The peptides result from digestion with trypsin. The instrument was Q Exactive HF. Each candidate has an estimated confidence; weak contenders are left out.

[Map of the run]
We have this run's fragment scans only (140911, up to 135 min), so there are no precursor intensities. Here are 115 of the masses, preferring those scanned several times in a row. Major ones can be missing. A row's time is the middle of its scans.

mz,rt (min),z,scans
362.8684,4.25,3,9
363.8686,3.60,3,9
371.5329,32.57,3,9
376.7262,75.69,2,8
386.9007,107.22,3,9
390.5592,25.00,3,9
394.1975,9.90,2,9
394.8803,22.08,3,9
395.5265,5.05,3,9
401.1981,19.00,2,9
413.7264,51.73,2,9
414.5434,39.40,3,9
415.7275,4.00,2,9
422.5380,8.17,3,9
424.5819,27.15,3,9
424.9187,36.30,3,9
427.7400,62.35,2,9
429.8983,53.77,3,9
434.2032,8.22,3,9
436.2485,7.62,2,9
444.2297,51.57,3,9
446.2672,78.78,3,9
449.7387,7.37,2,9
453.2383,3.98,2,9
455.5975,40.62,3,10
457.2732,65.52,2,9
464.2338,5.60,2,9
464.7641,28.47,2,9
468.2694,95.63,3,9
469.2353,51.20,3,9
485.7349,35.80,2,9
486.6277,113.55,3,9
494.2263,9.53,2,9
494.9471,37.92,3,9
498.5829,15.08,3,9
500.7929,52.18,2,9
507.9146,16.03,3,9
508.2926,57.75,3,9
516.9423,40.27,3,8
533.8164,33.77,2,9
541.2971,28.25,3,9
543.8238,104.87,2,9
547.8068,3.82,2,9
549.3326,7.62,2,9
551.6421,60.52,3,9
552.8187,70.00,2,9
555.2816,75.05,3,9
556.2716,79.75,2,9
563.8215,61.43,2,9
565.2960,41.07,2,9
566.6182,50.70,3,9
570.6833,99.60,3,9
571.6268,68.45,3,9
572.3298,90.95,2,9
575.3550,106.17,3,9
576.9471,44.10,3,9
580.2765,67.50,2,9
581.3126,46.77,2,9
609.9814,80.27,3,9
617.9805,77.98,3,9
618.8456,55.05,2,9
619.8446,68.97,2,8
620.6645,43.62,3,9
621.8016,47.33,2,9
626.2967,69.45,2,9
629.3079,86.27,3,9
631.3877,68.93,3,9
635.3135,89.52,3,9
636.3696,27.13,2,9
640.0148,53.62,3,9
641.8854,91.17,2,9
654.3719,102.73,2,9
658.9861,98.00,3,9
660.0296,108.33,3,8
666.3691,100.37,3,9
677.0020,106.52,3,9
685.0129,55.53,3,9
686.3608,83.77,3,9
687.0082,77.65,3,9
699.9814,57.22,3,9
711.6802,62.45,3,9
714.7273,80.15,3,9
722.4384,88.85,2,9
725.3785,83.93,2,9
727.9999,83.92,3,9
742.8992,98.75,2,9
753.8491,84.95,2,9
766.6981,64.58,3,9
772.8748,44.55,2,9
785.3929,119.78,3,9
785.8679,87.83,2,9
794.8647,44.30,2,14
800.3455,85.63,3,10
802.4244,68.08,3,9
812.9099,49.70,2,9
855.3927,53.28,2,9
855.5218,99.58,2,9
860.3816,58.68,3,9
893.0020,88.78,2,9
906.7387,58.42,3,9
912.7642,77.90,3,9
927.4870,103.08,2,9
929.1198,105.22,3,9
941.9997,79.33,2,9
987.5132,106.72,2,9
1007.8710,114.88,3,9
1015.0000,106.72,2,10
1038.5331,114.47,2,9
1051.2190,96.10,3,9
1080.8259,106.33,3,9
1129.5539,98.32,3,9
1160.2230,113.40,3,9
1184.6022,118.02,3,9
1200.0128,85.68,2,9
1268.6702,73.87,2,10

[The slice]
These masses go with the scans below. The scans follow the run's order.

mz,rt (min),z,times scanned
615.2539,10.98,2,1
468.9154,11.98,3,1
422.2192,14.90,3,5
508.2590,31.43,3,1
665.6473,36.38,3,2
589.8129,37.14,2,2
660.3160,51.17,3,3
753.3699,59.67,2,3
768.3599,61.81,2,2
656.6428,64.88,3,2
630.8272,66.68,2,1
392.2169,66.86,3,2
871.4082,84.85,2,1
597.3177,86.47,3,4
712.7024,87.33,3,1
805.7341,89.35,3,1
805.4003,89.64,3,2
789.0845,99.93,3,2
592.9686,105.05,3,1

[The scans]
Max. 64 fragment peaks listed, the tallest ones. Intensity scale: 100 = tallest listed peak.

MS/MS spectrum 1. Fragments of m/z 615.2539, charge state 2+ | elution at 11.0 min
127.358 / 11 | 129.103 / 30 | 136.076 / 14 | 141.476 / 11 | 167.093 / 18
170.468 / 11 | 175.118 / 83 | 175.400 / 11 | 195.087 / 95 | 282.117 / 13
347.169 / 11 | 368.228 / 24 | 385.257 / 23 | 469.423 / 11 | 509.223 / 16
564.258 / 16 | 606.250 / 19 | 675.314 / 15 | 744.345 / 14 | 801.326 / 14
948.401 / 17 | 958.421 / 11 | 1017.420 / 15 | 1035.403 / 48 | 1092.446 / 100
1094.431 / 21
Peak assignments: 175.118 [y1]; 801.326 [y6]; 948.401 [y7]; 1035.403 [y8]; 1092.446 [y9]; 195.087 [b2]; 282.117 [b3]; 1017.420 [y8-H2O]; 167.093 [a2]; 606.250 [parent-H2O^2]; 136.076 [imm(Y)]
Putative IDs:
#1 HGSFYTC(+57.02)SDR (confidence 99%)

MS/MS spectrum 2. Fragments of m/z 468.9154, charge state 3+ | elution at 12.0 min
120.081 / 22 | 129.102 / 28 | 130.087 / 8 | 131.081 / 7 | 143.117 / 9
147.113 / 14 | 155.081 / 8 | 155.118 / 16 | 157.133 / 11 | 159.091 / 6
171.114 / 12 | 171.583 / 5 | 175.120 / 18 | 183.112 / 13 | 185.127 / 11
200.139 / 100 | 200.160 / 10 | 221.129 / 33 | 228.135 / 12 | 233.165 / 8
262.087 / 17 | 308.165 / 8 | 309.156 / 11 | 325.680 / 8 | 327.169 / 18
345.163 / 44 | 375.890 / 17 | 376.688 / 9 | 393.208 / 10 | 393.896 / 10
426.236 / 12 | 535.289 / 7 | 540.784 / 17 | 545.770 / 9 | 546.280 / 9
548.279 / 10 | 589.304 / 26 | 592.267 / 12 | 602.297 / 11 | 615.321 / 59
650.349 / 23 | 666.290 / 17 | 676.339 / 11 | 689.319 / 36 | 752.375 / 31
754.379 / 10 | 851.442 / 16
Peak assignments: 175.120 [y1]; 615.321 [y6]; 308.165 [y6^2]; 752.375 [y7]; 376.688 [y7^2]; 851.442 [y8]; 540.784 [y10^2]; 589.304 [y11^2]; 393.208 [y11^3]; 228.135 [b2]; 426.236 [b4]; 200.139 [a2]; 309.156 [int. PTQ-H2O]; 327.169 [int. PTQ]
Putative IDs:
#1 NIPTQVHPQGSAR (confidence 99%)

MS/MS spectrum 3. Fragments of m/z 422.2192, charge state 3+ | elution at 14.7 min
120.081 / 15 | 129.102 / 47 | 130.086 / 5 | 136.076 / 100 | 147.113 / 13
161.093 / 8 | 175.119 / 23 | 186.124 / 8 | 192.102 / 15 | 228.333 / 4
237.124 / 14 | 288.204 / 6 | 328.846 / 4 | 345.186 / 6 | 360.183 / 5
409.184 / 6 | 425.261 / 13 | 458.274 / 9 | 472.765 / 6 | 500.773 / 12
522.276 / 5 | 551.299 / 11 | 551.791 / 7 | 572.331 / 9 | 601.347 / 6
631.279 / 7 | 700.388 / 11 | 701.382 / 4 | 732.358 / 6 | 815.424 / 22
Peak assignments: 175.119 [y1]; 288.204 [y2]; 425.261 [y3]; 572.331 [y4]; 700.388 [y5]; 815.424 [y6]; 500.773 [y8^2]; 551.299 [y9^2]; 237.124 [a2]; 186.124 [int. GK]; 120.081 [imm(F)]; 136.076 [imm(Y)]
Putative IDs:
#1 YTGKDQFHIR (confidence 99%)

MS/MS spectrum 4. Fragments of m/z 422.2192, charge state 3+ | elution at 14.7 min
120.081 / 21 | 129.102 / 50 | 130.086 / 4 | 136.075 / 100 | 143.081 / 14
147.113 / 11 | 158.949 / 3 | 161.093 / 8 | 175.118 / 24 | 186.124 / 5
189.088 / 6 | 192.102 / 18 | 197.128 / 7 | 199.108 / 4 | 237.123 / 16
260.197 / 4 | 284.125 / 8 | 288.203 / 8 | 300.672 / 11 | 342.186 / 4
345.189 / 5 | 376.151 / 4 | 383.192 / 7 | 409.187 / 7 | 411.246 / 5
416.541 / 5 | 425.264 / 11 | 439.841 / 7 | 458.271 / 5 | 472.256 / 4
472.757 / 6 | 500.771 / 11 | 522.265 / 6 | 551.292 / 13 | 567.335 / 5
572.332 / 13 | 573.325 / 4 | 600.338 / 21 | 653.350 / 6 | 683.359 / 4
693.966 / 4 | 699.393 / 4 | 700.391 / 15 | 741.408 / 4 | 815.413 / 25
Same precursor as scan 3 and at about the same time. Shared peaks include scan 3's y1, y2, y3, y4, y5, y6, y8^2 and y9^2.
Peak assignments: 175.118 [y1]; 288.203 [y2]; 425.264 [y3]; 572.332 [y4]; 700.391 [y5]; 815.413 [y6]; 472.256 [y7^2]; 500.771 [y8^2]; 551.292 [y9^2]; 683.359 [y5-NH3]; 342.186 [y5-NH3^2]; 237.123 [a2]; 416.541 [parent-NH3^3]; 186.124 [int. GK]; 120.081 [imm(F)]; 136.075 [imm(Y)]
Putative IDs:
#1 YTGKDQFHIR (confidence 99%)

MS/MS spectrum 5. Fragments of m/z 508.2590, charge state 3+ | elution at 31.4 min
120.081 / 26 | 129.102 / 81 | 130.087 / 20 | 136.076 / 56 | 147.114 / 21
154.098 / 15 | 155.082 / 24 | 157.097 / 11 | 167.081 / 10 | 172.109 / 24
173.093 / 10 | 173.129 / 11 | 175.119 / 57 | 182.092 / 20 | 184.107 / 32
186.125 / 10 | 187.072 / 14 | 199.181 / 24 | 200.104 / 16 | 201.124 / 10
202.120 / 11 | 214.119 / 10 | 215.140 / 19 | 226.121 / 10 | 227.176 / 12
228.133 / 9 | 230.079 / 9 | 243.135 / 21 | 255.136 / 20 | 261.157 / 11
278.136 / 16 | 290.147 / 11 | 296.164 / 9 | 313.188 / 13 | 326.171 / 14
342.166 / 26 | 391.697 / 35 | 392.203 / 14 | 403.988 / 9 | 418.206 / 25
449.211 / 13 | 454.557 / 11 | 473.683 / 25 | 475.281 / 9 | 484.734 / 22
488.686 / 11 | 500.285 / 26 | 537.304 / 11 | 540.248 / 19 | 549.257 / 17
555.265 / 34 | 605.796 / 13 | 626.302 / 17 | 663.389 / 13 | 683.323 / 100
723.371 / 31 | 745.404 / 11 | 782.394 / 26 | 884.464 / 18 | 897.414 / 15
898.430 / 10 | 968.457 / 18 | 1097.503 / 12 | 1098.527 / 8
Peak assignments: 175.119 [y1]; 290.147 [y2]; 418.206 [y3]; 555.265 [y4]; 278.136 [y4^2]; 626.302 [y5]; 683.323 [y6]; 342.166 [y6^2]; 782.394 [y7]; 391.697 [y7^2]; 897.414 [y8]; 449.211 [y8^2]; 968.457 [y9]; 484.734 [y9^2]; 1097.503 [y10]; 549.257 [y10^2]; 605.796 [y11^2]; 200.104 [b2]; 313.188 [b3]; 540.248 [y10-H2O^2]; 182.092 [b2-H2O]; 296.164 [b3-NH3]; 537.304 [b5-H2O]; 723.371 [b7-H2O]; 172.109 [a2]; 129.102 [int. VG-CO]; 157.097 [int. VG]; 187.072 [int. AD]; 199.181 [int. LL-CO]; 215.140 [int. LE-CO]; 227.176 [int. LL]; 228.133 [int. VGA]; 243.135 [int. LE]
Putative IDs:
#1 QALLEADVGAHQDR (confidence 99%)

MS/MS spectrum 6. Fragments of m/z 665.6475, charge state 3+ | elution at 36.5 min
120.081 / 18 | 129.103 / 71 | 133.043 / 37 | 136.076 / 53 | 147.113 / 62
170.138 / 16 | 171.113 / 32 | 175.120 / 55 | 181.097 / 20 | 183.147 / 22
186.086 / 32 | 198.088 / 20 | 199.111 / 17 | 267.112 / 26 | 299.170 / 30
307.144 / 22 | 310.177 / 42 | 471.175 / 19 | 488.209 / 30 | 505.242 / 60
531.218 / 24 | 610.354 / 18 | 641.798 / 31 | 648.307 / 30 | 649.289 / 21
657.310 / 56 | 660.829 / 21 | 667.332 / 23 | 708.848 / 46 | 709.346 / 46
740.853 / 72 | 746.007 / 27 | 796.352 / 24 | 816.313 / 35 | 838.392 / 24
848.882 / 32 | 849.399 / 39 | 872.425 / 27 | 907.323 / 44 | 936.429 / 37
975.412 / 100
Peak assignments: 147.113 [y1]; 310.177 [y2]; 936.429 [y7]; 641.798 [y10^2]; 740.853 [y12^2]; 848.882 [y14^2]; 171.113 [b2]; 299.170 [b3]; 129.103 [y1-H2O]; 872.425 [y7-CH4SO]; 708.848 [y12-CH4SO^2]; 796.352 [y13-H2O^2]; 120.081 [imm(F)]; 136.076 [imm(Y)]; 709.346 [y12-CH4SO^2+i]
Putative IDs:
#1 LGQSEPTAFQHQM(+15.99)DVYK (confidence 90%)

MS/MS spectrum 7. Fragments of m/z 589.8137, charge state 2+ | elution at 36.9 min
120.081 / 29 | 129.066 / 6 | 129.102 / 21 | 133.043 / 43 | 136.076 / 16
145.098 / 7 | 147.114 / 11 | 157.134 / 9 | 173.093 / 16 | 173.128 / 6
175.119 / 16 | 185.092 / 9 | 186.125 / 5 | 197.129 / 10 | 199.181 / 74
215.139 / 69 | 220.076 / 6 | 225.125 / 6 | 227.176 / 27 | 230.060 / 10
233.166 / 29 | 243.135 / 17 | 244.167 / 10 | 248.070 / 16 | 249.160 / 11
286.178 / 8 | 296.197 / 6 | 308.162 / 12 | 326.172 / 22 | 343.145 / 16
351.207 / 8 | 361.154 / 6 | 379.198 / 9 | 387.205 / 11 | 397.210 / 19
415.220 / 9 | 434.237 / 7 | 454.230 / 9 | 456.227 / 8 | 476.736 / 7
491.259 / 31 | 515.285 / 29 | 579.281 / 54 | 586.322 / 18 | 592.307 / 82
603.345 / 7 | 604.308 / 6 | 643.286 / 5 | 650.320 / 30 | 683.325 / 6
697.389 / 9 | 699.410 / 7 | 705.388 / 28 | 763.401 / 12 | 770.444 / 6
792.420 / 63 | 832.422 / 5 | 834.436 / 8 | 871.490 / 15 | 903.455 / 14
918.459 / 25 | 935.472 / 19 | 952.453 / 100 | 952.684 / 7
Peak assignments: 175.119 [y1]; 434.237 [y4]; 491.259 [y5]; 592.307 [y6]; 705.388 [y7]; 792.420 [y8]; 952.453 [y9]; 476.736 [y9^2]; 227.176 [b2]; 387.205 [b3]; 903.455 [b9]; 456.227 [b4-H2O]; 199.181 [a2]; 343.145 [int. LC(+57.02)S-H2O]; 361.154 [int. LC(+57.02)S]; 133.043 [imm(C(cam))]
Putative IDs:
#1 LLC(+57.02)SITGGTTR (confidence 99%)
Probably co-isolated: EITALAPSTM(+15.99)K (2+, m/z 589.31): 147.114 [y1]; 243.135 [b2]; 415.220 [b4]; 579.281 [y5]; 650.320 [y6]; 763.401 [y7]; 834.436 [y8]

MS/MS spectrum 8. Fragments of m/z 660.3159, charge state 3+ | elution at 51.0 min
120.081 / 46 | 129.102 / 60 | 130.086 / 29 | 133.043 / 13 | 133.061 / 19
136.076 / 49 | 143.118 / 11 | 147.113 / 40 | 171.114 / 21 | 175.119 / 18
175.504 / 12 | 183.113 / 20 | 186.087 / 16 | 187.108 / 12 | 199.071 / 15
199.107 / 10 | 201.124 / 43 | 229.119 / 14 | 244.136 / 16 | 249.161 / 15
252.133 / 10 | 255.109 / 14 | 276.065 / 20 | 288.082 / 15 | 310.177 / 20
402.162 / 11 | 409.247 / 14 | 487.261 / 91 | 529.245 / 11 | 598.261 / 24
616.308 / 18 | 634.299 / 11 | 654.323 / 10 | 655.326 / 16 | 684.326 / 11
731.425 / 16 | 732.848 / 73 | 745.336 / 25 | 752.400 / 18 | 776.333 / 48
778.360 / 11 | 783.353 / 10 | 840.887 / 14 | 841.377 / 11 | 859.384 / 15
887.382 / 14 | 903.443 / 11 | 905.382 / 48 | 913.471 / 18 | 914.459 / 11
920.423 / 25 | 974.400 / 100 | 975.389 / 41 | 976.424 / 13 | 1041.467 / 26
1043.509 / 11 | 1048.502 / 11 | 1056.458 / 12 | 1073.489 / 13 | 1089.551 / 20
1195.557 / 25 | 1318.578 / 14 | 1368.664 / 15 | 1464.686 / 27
Relative to scan 6, this peptide measures about 15.99 Da lighter. Recurring here: that scan's b2, y1 and y2. Shifted by that mass, divided by the ion's charge: scan 6's y7 to 920.423, y12^2 to 732.848, y14^2 to 840.887.
Peak assignments: 147.113 [y1]; 310.177 [y2]; 409.247 [y3]; 920.423 [y7]; 1048.502 [y8]; 1195.557 [y9]; 684.326 [y11^2]; 1464.686 [y12]; 732.848 [y12^2]; 840.887 [y14^2]; 171.114 [b2]; 129.102 [y1-H2O]; 130.086 [y1-NH3]; 143.118 [a2]; 654.323 [parent-H2O^3]; 402.162 [int. GQSE]; 120.081 [imm(F)]; 136.076 [imm(Y)]
Putative IDs:
#1 LGQSEPTAFQHQMDVYK (confidence 99%)

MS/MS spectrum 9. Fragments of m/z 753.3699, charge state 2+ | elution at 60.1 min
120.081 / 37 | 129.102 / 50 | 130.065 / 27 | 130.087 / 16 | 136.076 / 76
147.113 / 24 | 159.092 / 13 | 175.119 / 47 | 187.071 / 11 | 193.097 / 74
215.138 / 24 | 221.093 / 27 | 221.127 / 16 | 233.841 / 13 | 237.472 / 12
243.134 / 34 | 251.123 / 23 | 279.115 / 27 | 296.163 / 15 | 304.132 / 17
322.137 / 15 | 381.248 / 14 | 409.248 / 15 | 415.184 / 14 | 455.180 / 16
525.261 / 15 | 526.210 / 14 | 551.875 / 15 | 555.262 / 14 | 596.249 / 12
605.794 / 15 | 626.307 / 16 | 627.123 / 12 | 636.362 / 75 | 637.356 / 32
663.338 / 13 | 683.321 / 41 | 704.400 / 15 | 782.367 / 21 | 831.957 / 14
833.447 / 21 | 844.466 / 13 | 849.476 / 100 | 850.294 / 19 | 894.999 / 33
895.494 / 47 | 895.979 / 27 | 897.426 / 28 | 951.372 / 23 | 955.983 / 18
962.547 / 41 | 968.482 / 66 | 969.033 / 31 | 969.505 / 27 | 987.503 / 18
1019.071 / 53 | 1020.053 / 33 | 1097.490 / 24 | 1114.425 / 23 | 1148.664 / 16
Relative to scan 5, this peptide measures about 17.03 Da lighter. Recurring here: that scan's y1, y4, y5, y6, y8, y10 and y11^2. Shifted by that mass: that scan's b3 to 296.163.
Peak assignments: 175.119 [y1]; 555.262 [y4]; 626.307 [y5]; 683.321 [y6]; 897.426 [y8]; 1097.490 [y10]; 605.794 [y11^2]; 296.163 [b3]; 409.248 [b4]; 381.248 [a4]
Putative IDs:
#1 (-17.03)-QALLEADVGAHQDR (confidence 90%)

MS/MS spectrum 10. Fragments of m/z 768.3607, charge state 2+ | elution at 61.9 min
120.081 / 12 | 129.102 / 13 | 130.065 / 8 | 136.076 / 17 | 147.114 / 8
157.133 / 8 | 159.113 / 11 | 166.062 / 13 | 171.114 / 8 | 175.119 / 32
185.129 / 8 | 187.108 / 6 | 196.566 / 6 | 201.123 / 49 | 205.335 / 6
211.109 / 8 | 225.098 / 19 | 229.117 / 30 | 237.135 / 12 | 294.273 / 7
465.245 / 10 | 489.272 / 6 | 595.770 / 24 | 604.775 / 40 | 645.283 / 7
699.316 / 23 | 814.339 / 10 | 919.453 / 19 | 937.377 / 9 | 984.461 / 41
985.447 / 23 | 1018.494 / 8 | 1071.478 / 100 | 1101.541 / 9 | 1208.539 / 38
Peak assignments: 175.119 [y1]; 699.316 [y5]; 814.339 [y6]; 984.461 [y8]; 1071.478 [y9]; 1208.539 [y10]; 604.775 [y10^2]; 229.117 [b2]; 465.245 [b4]; 1101.541 [b10]; 595.770 [y10-H2O^2]; 211.109 [b2-H2O]; 201.123 [a2]; 171.114 [int. GL]; 225.098 [int. HS]; 237.135 [int. VH]; 136.076 [imm(Y)]
Putative IDs:
#1 DIVHSGLDYTMER (confidence 99%)

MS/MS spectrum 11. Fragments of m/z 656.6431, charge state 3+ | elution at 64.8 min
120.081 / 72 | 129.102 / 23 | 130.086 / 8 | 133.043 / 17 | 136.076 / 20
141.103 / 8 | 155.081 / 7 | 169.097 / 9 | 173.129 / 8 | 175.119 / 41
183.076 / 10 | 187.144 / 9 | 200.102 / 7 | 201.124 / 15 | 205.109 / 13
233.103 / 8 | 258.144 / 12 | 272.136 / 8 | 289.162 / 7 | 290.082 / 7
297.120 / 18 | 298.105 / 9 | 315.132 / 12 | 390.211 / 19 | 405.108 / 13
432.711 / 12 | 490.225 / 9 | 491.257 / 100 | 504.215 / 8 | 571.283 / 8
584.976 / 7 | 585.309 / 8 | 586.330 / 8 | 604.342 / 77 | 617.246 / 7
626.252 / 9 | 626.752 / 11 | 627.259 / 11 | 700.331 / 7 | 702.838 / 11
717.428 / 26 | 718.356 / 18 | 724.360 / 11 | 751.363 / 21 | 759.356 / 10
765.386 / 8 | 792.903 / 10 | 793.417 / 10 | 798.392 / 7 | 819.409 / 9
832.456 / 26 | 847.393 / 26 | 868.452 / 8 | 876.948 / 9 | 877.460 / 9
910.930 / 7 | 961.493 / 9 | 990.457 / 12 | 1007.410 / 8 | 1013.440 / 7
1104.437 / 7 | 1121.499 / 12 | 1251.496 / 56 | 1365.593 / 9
Peak assignments: no ion series assigned
Putative IDs: no peptide assigned

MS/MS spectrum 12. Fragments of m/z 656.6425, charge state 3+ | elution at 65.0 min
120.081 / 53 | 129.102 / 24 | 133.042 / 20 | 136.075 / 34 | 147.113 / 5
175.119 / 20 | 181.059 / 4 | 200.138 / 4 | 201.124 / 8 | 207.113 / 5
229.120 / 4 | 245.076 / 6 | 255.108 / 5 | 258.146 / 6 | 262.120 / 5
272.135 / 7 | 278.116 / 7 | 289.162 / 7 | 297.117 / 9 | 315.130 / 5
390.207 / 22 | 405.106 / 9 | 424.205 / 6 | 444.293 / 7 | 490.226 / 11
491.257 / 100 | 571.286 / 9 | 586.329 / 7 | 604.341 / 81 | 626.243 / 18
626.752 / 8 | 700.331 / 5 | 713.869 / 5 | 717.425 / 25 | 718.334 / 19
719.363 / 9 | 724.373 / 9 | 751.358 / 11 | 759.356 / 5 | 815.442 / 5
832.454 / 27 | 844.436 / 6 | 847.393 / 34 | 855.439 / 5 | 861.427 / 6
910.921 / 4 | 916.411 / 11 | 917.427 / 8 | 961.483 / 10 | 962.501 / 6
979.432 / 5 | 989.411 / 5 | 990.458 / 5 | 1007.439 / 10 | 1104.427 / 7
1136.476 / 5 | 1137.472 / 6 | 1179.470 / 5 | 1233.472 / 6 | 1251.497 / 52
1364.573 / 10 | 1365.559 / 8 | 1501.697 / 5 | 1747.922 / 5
Peak assignments: no ion series assigned
Putative IDs: no reliable match

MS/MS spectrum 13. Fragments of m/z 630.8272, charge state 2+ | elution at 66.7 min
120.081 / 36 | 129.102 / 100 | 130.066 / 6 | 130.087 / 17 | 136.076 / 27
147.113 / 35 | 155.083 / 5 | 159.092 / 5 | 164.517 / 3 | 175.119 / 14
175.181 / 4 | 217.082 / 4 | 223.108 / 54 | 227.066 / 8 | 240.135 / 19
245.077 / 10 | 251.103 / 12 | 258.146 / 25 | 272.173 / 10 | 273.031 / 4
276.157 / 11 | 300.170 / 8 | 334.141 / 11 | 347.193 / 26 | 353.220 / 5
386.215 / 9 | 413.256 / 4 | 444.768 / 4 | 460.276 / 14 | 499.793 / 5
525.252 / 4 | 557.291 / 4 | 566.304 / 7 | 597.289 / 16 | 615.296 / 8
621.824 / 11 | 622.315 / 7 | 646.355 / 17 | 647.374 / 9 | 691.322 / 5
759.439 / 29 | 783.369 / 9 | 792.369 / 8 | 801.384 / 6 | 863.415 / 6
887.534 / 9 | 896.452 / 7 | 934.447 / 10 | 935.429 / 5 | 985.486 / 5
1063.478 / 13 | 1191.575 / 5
Peak assignments: 147.113 [y1]; 276.157 [y2]; 347.193 [y3]; 460.276 [y4]; 646.355 [y5]; 759.439 [y6]; 887.534 [y7]; 566.304 [y9^2]; 245.077 [b2]; 615.296 [b5]; 801.384 [b6]; 985.486 [b8]; 129.102 [y1-H2O]; 130.087 [y1-NH3]; 258.146 [y2-H2O]; 499.793 [y8-H2O^2]; 227.066 [b2-H2O]; 597.289 [b5-H2O]; 783.369 [b6-H2O]; 896.452 [b7-H2O]; 217.082 [a2]; 621.824 [parent-H2O^2]; 622.315 [parent-NH3^2]; 272.173 [int. LW-CO]; 300.170 [int. LW]; 413.256 [int. LWI]; 159.092 [imm(W)]
Putative IDs:
#1 EDEKLWIAEK (confidence 99%)

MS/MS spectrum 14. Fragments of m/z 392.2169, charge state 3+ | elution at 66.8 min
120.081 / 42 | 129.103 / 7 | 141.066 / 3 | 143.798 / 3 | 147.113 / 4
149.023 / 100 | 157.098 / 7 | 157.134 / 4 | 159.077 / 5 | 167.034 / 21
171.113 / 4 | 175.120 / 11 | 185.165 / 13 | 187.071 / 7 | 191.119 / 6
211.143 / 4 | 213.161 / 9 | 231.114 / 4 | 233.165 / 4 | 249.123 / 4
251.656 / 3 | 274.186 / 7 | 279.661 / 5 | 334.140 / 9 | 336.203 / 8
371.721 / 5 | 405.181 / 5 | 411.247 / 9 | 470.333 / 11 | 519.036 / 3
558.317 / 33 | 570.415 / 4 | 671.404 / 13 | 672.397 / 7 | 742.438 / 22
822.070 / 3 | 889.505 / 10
Peak assignments: 175.120 [y1]; 274.186 [y2]; 411.247 [y3]; 558.317 [y4]; 279.661 [y4^2]; 671.404 [y5]; 336.203 [y5^2]; 742.438 [y6]; 371.721 [y6^2]; 889.505 [y7]; 157.098 [b2]; 129.103 [a2]; 159.077 [int. GE-CO]; 187.071 [int. GE]; 334.140 [int. GEF]; 405.181 [int. GEFA]; 120.081 [imm(F)]
Putative IDs:
#1 VGEFAIFHVR (confidence 99%)

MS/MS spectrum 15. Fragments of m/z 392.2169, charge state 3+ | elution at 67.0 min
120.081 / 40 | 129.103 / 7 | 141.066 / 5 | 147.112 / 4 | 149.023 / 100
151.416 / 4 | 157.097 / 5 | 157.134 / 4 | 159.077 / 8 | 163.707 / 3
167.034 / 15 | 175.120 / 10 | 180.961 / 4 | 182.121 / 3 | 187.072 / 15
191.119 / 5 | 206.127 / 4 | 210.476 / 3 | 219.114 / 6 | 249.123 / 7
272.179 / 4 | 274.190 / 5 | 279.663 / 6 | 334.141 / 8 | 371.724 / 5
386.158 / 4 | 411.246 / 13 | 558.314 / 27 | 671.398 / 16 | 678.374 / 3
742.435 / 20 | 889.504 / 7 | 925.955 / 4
Same precursor as scan 14 and at about the same time. Shared peaks include that scan's y2, y3, y4, y4^2, y5, y6, y6^2 and y7.
Peak assignments: 175.120 [y1]; 274.190 [y2]; 411.246 [y3]; 206.127 [y3^2]; 558.314 [y4]; 279.663 [y4^2]; 671.398 [y5]; 742.435 [y6]; 371.724 [y6^2]; 889.504 [y7]; 157.097 [b2]; 129.103 [a2]; 159.077 [int. GE-CO]; 187.072 [int. GE]; 191.119 [int. FA-CO]; 219.114 [int. FA]; 334.141 [int. GEF]; 120.081 [imm(F)]
Putative IDs:
#1 VGEFAIFHVR (confidence 99%)

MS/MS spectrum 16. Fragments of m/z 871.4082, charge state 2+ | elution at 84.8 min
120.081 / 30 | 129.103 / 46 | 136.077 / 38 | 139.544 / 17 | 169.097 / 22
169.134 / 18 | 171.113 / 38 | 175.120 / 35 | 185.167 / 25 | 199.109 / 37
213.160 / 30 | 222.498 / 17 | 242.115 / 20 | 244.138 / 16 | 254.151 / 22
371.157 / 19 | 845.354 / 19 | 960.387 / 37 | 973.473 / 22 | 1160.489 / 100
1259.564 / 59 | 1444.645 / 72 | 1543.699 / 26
Peak assignments: 175.120 [y1]; 845.354 [y7]; 960.387 [y8]; 1160.489 [y10]; 1259.564 [y11]; 1444.645 [y13]; 1543.699 [y14]; 199.109 [b2]; 171.113 [a2]; 254.151 [int. PVG]; 136.077 [imm(Y)]
Putative IDs:
#1 TPVGQVTVDMMYGGMR (confidence 90%)

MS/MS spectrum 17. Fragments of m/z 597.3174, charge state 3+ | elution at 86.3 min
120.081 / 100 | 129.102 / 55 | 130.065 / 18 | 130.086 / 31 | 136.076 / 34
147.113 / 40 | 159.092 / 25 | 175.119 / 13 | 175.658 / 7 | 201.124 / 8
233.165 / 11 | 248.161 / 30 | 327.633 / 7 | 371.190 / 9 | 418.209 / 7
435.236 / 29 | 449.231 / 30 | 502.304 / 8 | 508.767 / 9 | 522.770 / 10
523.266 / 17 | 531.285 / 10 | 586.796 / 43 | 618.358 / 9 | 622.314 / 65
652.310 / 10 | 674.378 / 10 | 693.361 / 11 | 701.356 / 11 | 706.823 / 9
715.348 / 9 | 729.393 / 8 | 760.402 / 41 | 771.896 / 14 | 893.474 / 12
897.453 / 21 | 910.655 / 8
Peak assignments: 147.113 [y1]; 248.161 [y2]; 618.358 [y5]; 893.474 [y7]; 760.402 [b6]; 897.453 [b7]; 449.231 [b7^2]; 522.770 [b8^2]; 586.796 [b9^2]; 622.314 [b10^2]; 715.348 [b11^2]; 771.896 [b12^2]; 129.102 [y1-H2O]; 130.086 [y1-NH3]; 729.393 [y6-NH3]; 233.165 [a2]; 120.081 [imm(F)]; 159.092 [imm(W)]
Putative IDs:
#1 FLRDLDHFQAWLTK (confidence 99%)

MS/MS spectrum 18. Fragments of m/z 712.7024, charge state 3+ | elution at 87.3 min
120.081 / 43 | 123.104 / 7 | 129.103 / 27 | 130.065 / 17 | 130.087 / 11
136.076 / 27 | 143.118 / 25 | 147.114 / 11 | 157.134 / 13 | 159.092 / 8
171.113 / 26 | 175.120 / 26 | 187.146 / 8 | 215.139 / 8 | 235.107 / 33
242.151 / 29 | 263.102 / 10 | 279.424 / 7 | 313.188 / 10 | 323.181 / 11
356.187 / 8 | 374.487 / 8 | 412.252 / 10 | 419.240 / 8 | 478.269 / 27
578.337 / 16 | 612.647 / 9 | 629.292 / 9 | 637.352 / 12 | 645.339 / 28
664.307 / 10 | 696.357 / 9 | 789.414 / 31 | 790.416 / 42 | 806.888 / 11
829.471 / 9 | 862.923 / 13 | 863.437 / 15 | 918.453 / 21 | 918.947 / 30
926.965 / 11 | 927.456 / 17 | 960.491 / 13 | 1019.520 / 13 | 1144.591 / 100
Peak assignments: 175.120 [y1]; 419.240 [y3]; 645.339 [y5]; 829.471 [y7]; 960.491 [y8]; 1144.591 [y10]; 862.923 [y15^2]; 926.965 [y16^2]; 171.113 [b2]; 412.252 [b4]; 918.453 [y16-NH3^2]; 143.118 [a2]; 313.188 [int. AIQ]; 918.947 [y16-NH3^2+i]
Putative IDs:
#1 VAIQLNDTHPSMAIPELMR (confidence 99%)

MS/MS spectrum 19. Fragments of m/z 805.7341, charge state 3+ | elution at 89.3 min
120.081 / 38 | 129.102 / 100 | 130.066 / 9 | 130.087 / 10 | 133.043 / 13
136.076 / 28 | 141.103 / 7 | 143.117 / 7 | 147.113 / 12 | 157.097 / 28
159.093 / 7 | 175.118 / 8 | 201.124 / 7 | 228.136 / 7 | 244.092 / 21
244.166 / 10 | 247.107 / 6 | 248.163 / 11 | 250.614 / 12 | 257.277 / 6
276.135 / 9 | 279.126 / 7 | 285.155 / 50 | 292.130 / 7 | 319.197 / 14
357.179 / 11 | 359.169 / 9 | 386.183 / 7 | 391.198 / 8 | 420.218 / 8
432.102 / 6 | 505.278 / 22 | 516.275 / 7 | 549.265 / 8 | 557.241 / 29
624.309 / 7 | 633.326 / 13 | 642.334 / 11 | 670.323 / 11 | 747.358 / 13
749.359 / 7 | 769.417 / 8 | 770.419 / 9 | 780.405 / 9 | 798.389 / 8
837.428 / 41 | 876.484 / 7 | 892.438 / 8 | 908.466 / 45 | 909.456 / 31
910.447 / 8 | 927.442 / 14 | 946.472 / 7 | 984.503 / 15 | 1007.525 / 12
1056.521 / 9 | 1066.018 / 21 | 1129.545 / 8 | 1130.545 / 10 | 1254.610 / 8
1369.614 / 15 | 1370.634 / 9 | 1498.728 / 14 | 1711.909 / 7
Peak assignments: 147.113 [y1]; 248.163 [y2]; 319.197 [y3]; 505.278 [y4]; 633.326 [y5]; 780.405 [y6]; 837.428 [y7]; 908.466 [y8]; 1007.525 [y9]; 1254.610 [y11]; 1369.614 [y12]; 749.359 [y13^2]; 927.442 [y16^2]; 1129.545 [y19^2]; 157.097 [b2]; 285.155 [b3]; 624.309 [b11^2]; 130.087 [y1-NH3]; 1056.521 [y18-H2O^2]; 946.472 [b17-H2O^2]; 129.102 [a2]; 228.136 [int. VQ]; 244.092 [int. NE]; 276.135 [int. FQ]; 292.130 [int. QY]; 357.179 [int. LNE]; 359.169 [int. WAT]; 386.183 [int. QWA]; 391.198 [int. VQY]; 120.081 [imm(F)]; 133.043 [imm(C(cam))]; 136.076 [imm(Y)]; 159.093 [imm(W)]
Putative IDs:
#1 GVQYLNEIKDSC(+57.02)VAGFQWATK selected as M+1 (confidence 99%)

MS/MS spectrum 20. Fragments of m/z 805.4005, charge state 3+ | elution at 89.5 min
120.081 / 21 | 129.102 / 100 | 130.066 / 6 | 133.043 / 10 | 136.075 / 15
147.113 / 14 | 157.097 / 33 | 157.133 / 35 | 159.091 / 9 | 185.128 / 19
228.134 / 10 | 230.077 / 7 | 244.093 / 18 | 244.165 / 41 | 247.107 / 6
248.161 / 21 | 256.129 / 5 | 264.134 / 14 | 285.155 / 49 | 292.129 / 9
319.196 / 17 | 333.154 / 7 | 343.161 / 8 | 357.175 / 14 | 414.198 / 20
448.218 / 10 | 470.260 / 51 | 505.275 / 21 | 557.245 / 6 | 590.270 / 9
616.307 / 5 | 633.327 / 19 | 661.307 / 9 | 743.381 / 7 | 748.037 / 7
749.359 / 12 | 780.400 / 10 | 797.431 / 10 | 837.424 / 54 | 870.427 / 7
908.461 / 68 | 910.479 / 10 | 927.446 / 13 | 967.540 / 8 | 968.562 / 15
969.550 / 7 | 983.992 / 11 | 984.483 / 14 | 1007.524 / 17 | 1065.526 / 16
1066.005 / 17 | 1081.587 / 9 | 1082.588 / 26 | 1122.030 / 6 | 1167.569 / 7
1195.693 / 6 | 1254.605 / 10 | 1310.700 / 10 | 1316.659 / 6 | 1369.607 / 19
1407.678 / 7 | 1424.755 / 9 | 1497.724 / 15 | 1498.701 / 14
Peak assignments: 147.113 [y1]; 248.161 [y2]; 319.196 [y3]; 505.275 [y4]; 633.327 [y5]; 780.400 [y6]; 837.424 [y7]; 908.461 [y8]; 1007.524 [y9]; 1167.569 [y10]; 1254.605 [y11]; 1369.607 [y12]; 1497.724 [y13]; 749.359 [y13^2]; 870.427 [y15^2]; 927.446 [y16^2]; 983.992 [y17^2]; 1065.526 [y18^2]; 157.097 [b2]; 285.155 [b3]; 448.218 [b4]; 1407.678 [b12]; 616.307 [y5-NH3]; 129.102 [a2]; 228.134 [int. VQ]; 244.093 [int. NE]; 264.134 [int. QY-CO]; 292.129 [int. QY]; 333.154 [int. GFQ]; 357.175 [int. LNE]; 470.260 [int. LNEI]; 120.081 [imm(F)]; 133.043 [imm(C(cam))]; 136.075 [imm(Y)]; 159.091 [imm(W)]
Putative IDs:
#1 GVQYLNEIKDSC(+57.02)VAGFQWATK (confidence 99%)

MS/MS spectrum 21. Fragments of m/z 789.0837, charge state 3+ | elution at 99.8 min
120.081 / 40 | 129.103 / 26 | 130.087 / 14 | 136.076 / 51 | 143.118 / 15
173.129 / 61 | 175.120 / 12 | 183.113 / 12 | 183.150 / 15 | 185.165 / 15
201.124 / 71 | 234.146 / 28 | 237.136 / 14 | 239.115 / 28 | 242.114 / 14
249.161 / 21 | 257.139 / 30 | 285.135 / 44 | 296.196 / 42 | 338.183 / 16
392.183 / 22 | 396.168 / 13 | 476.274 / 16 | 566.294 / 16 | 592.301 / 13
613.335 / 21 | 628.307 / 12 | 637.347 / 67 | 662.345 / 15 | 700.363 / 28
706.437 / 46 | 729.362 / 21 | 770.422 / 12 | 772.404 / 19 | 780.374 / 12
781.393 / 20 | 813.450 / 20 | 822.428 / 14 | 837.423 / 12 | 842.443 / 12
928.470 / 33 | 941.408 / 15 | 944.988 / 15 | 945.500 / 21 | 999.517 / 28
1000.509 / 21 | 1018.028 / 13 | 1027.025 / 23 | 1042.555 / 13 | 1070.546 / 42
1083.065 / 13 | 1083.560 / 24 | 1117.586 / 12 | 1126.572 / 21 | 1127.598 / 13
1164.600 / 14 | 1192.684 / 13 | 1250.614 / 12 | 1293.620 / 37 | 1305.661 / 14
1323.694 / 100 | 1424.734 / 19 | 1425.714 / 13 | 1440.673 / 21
Peak assignments: 234.146 [y2]; 476.274 [y4]; 613.335 [y5]; 700.363 [y6]; 813.450 [y7]; 928.470 [y8]; 999.517 [y9]; 1070.546 [y10]; 1323.694 [y13]; 662.345 [y13^2]; 1424.734 [y14]; 781.393 [y15^2]; 944.988 [y18^2]; 1083.065 [y20^2]; 1126.572 [y21^2]; 201.124 [b2]; 592.301 [b5]; 1042.555 [b9]; 945.500 [b18^2]; 129.103 [y1-H2O]; 130.087 [y1-NH3]; 1305.661 [y13-H2O]; 772.404 [y15-H2O^2]; 822.428 [y16-NH3^2]; 1018.028 [y19-NH3^2]; 1117.586 [y21-H2O^2]; 183.113 [b2-H2O]; 296.196 [b3-H2O]; 173.129 [a2]; 237.136 [int. VH]; 239.115 [int. HT]; 338.183 [int. VHT]; 392.183 [int. LYD]; 136.076 [imm(Y)]; 1083.560 [y20^2+i]
Putative IDs:
#1 LSLYDIVHTPGVAADLSHIESK (confidence 99%)

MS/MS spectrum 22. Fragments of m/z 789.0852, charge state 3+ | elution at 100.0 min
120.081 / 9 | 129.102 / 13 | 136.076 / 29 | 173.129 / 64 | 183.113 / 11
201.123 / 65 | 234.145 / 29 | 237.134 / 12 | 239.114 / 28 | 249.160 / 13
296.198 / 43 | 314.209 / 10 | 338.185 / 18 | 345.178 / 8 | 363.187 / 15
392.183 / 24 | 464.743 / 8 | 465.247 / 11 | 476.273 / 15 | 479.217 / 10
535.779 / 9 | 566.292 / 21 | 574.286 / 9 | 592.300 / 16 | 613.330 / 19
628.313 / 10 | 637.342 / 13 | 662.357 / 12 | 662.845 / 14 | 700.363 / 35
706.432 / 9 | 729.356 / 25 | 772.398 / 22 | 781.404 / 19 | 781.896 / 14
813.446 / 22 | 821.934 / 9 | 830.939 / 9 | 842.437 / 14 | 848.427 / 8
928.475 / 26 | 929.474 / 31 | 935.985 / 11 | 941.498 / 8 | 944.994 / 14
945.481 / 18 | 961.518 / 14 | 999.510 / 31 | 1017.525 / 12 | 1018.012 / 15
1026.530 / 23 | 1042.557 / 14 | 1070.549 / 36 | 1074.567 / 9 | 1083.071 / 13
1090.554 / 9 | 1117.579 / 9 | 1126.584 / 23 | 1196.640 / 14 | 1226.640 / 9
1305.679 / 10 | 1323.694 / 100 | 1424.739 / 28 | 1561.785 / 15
Same precursor as scan 21 and at about the same time. Shared peaks include scan 21's y10, y13, y13^2, y14, y15^2, y18^2, y20^2 and y21^2.
Peak assignments: 234.145 [y2]; 363.187 [y3]; 476.273 [y4]; 613.330 [y5]; 700.363 [y6]; 813.446 [y7]; 928.475 [y8]; 464.743 [y8^2]; 999.510 [y9]; 1070.549 [y10]; 535.779 [y10^2]; 1226.640 [y12]; 1323.694 [y13]; 662.357 [y13^2]; 1424.739 [y14]; 1561.785 [y15]; 781.404 [y15^2]; 830.939 [y16^2]; 944.994 [y18^2]; 1026.530 [y19^2]; 1083.071 [y20^2]; 1126.584 [y21^2]; 201.123 [b2]; 314.209 [b3]; 592.300 [b5]; 1042.557 [b9]; 1196.640 [b11]; 129.102 [y1-H2O]; 345.178 [y3-H2O]; 1305.679 [y13-H2O]; 772.398 [y15-H2O^2]; 821.934 [y16-H2O^2]; 935.985 [y18-H2O^2]; 1017.525 [y19-H2O^2]; 1018.012 [y19-NH3^2]; 1074.567 [y20-NH3^2]; 1117.579 [y21-H2O^2]; 183.113 [b2-H2O]; 296.198 [b3-H2O]; 574.286 [b5-H2O]; 173.129 [a2]; 237.134 [int. VH]; 239.114 [int. HT]; 338.185 [int. VHT]; 392.183 [int. LYD]; 465.247 [int. DIVH]; 479.217 [int. SLYD]; 136.076 [imm(Y)]
Putative IDs:
#1 LSLYDIVHTPGVAADLSHIESK (confidence 99%)

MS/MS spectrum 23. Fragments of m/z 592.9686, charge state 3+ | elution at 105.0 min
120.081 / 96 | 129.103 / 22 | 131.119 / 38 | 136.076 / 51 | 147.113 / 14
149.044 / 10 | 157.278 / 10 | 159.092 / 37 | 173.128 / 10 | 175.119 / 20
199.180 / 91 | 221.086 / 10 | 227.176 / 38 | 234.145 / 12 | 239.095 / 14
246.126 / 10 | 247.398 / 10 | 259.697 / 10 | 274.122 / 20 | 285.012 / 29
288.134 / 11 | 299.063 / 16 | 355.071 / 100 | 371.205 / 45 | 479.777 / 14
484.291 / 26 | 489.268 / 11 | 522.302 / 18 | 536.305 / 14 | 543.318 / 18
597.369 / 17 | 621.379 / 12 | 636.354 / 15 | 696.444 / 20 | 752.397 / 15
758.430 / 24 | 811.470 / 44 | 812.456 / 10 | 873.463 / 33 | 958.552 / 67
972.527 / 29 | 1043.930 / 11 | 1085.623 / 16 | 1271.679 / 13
Peak assignments: no ion series assigned
Putative IDs: unassigned

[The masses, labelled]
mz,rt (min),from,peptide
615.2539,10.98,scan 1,HGSFYTC(+57.02)SDR
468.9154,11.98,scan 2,NIPTQVHPQGSAR
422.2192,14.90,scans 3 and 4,YTGKDQFHIR
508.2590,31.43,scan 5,QALLEADVGAHQDR
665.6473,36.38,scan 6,LGQSEPTAFQHQM(+15.99)DVYK
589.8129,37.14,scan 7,LLC(+57.02)SITGGTTR
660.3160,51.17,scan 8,LGQSEPTAFQHQMDVYK
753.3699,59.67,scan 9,(-17.03)-QALLEADVGAHQDR
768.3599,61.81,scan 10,DIVHSGLDYTMER
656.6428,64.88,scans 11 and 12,unknown
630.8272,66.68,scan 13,EDEKLWIAEK
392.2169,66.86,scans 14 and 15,VGEFAIFHVR
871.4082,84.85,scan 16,TPVGQVTVDMMYGGMR
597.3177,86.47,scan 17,FLRDLDHFQAWLTK
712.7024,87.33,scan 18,VAIQLNDTHPSMAIPELMR
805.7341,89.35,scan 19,GVQYLNEIKDSC(+57.02)VAGFQWATK selected as M+1
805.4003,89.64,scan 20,GVQYLNEIKDSC(+57.02)VAGFQWATK
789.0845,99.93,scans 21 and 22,LSLYDIVHTPGVAADLSHIESK
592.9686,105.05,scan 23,unknown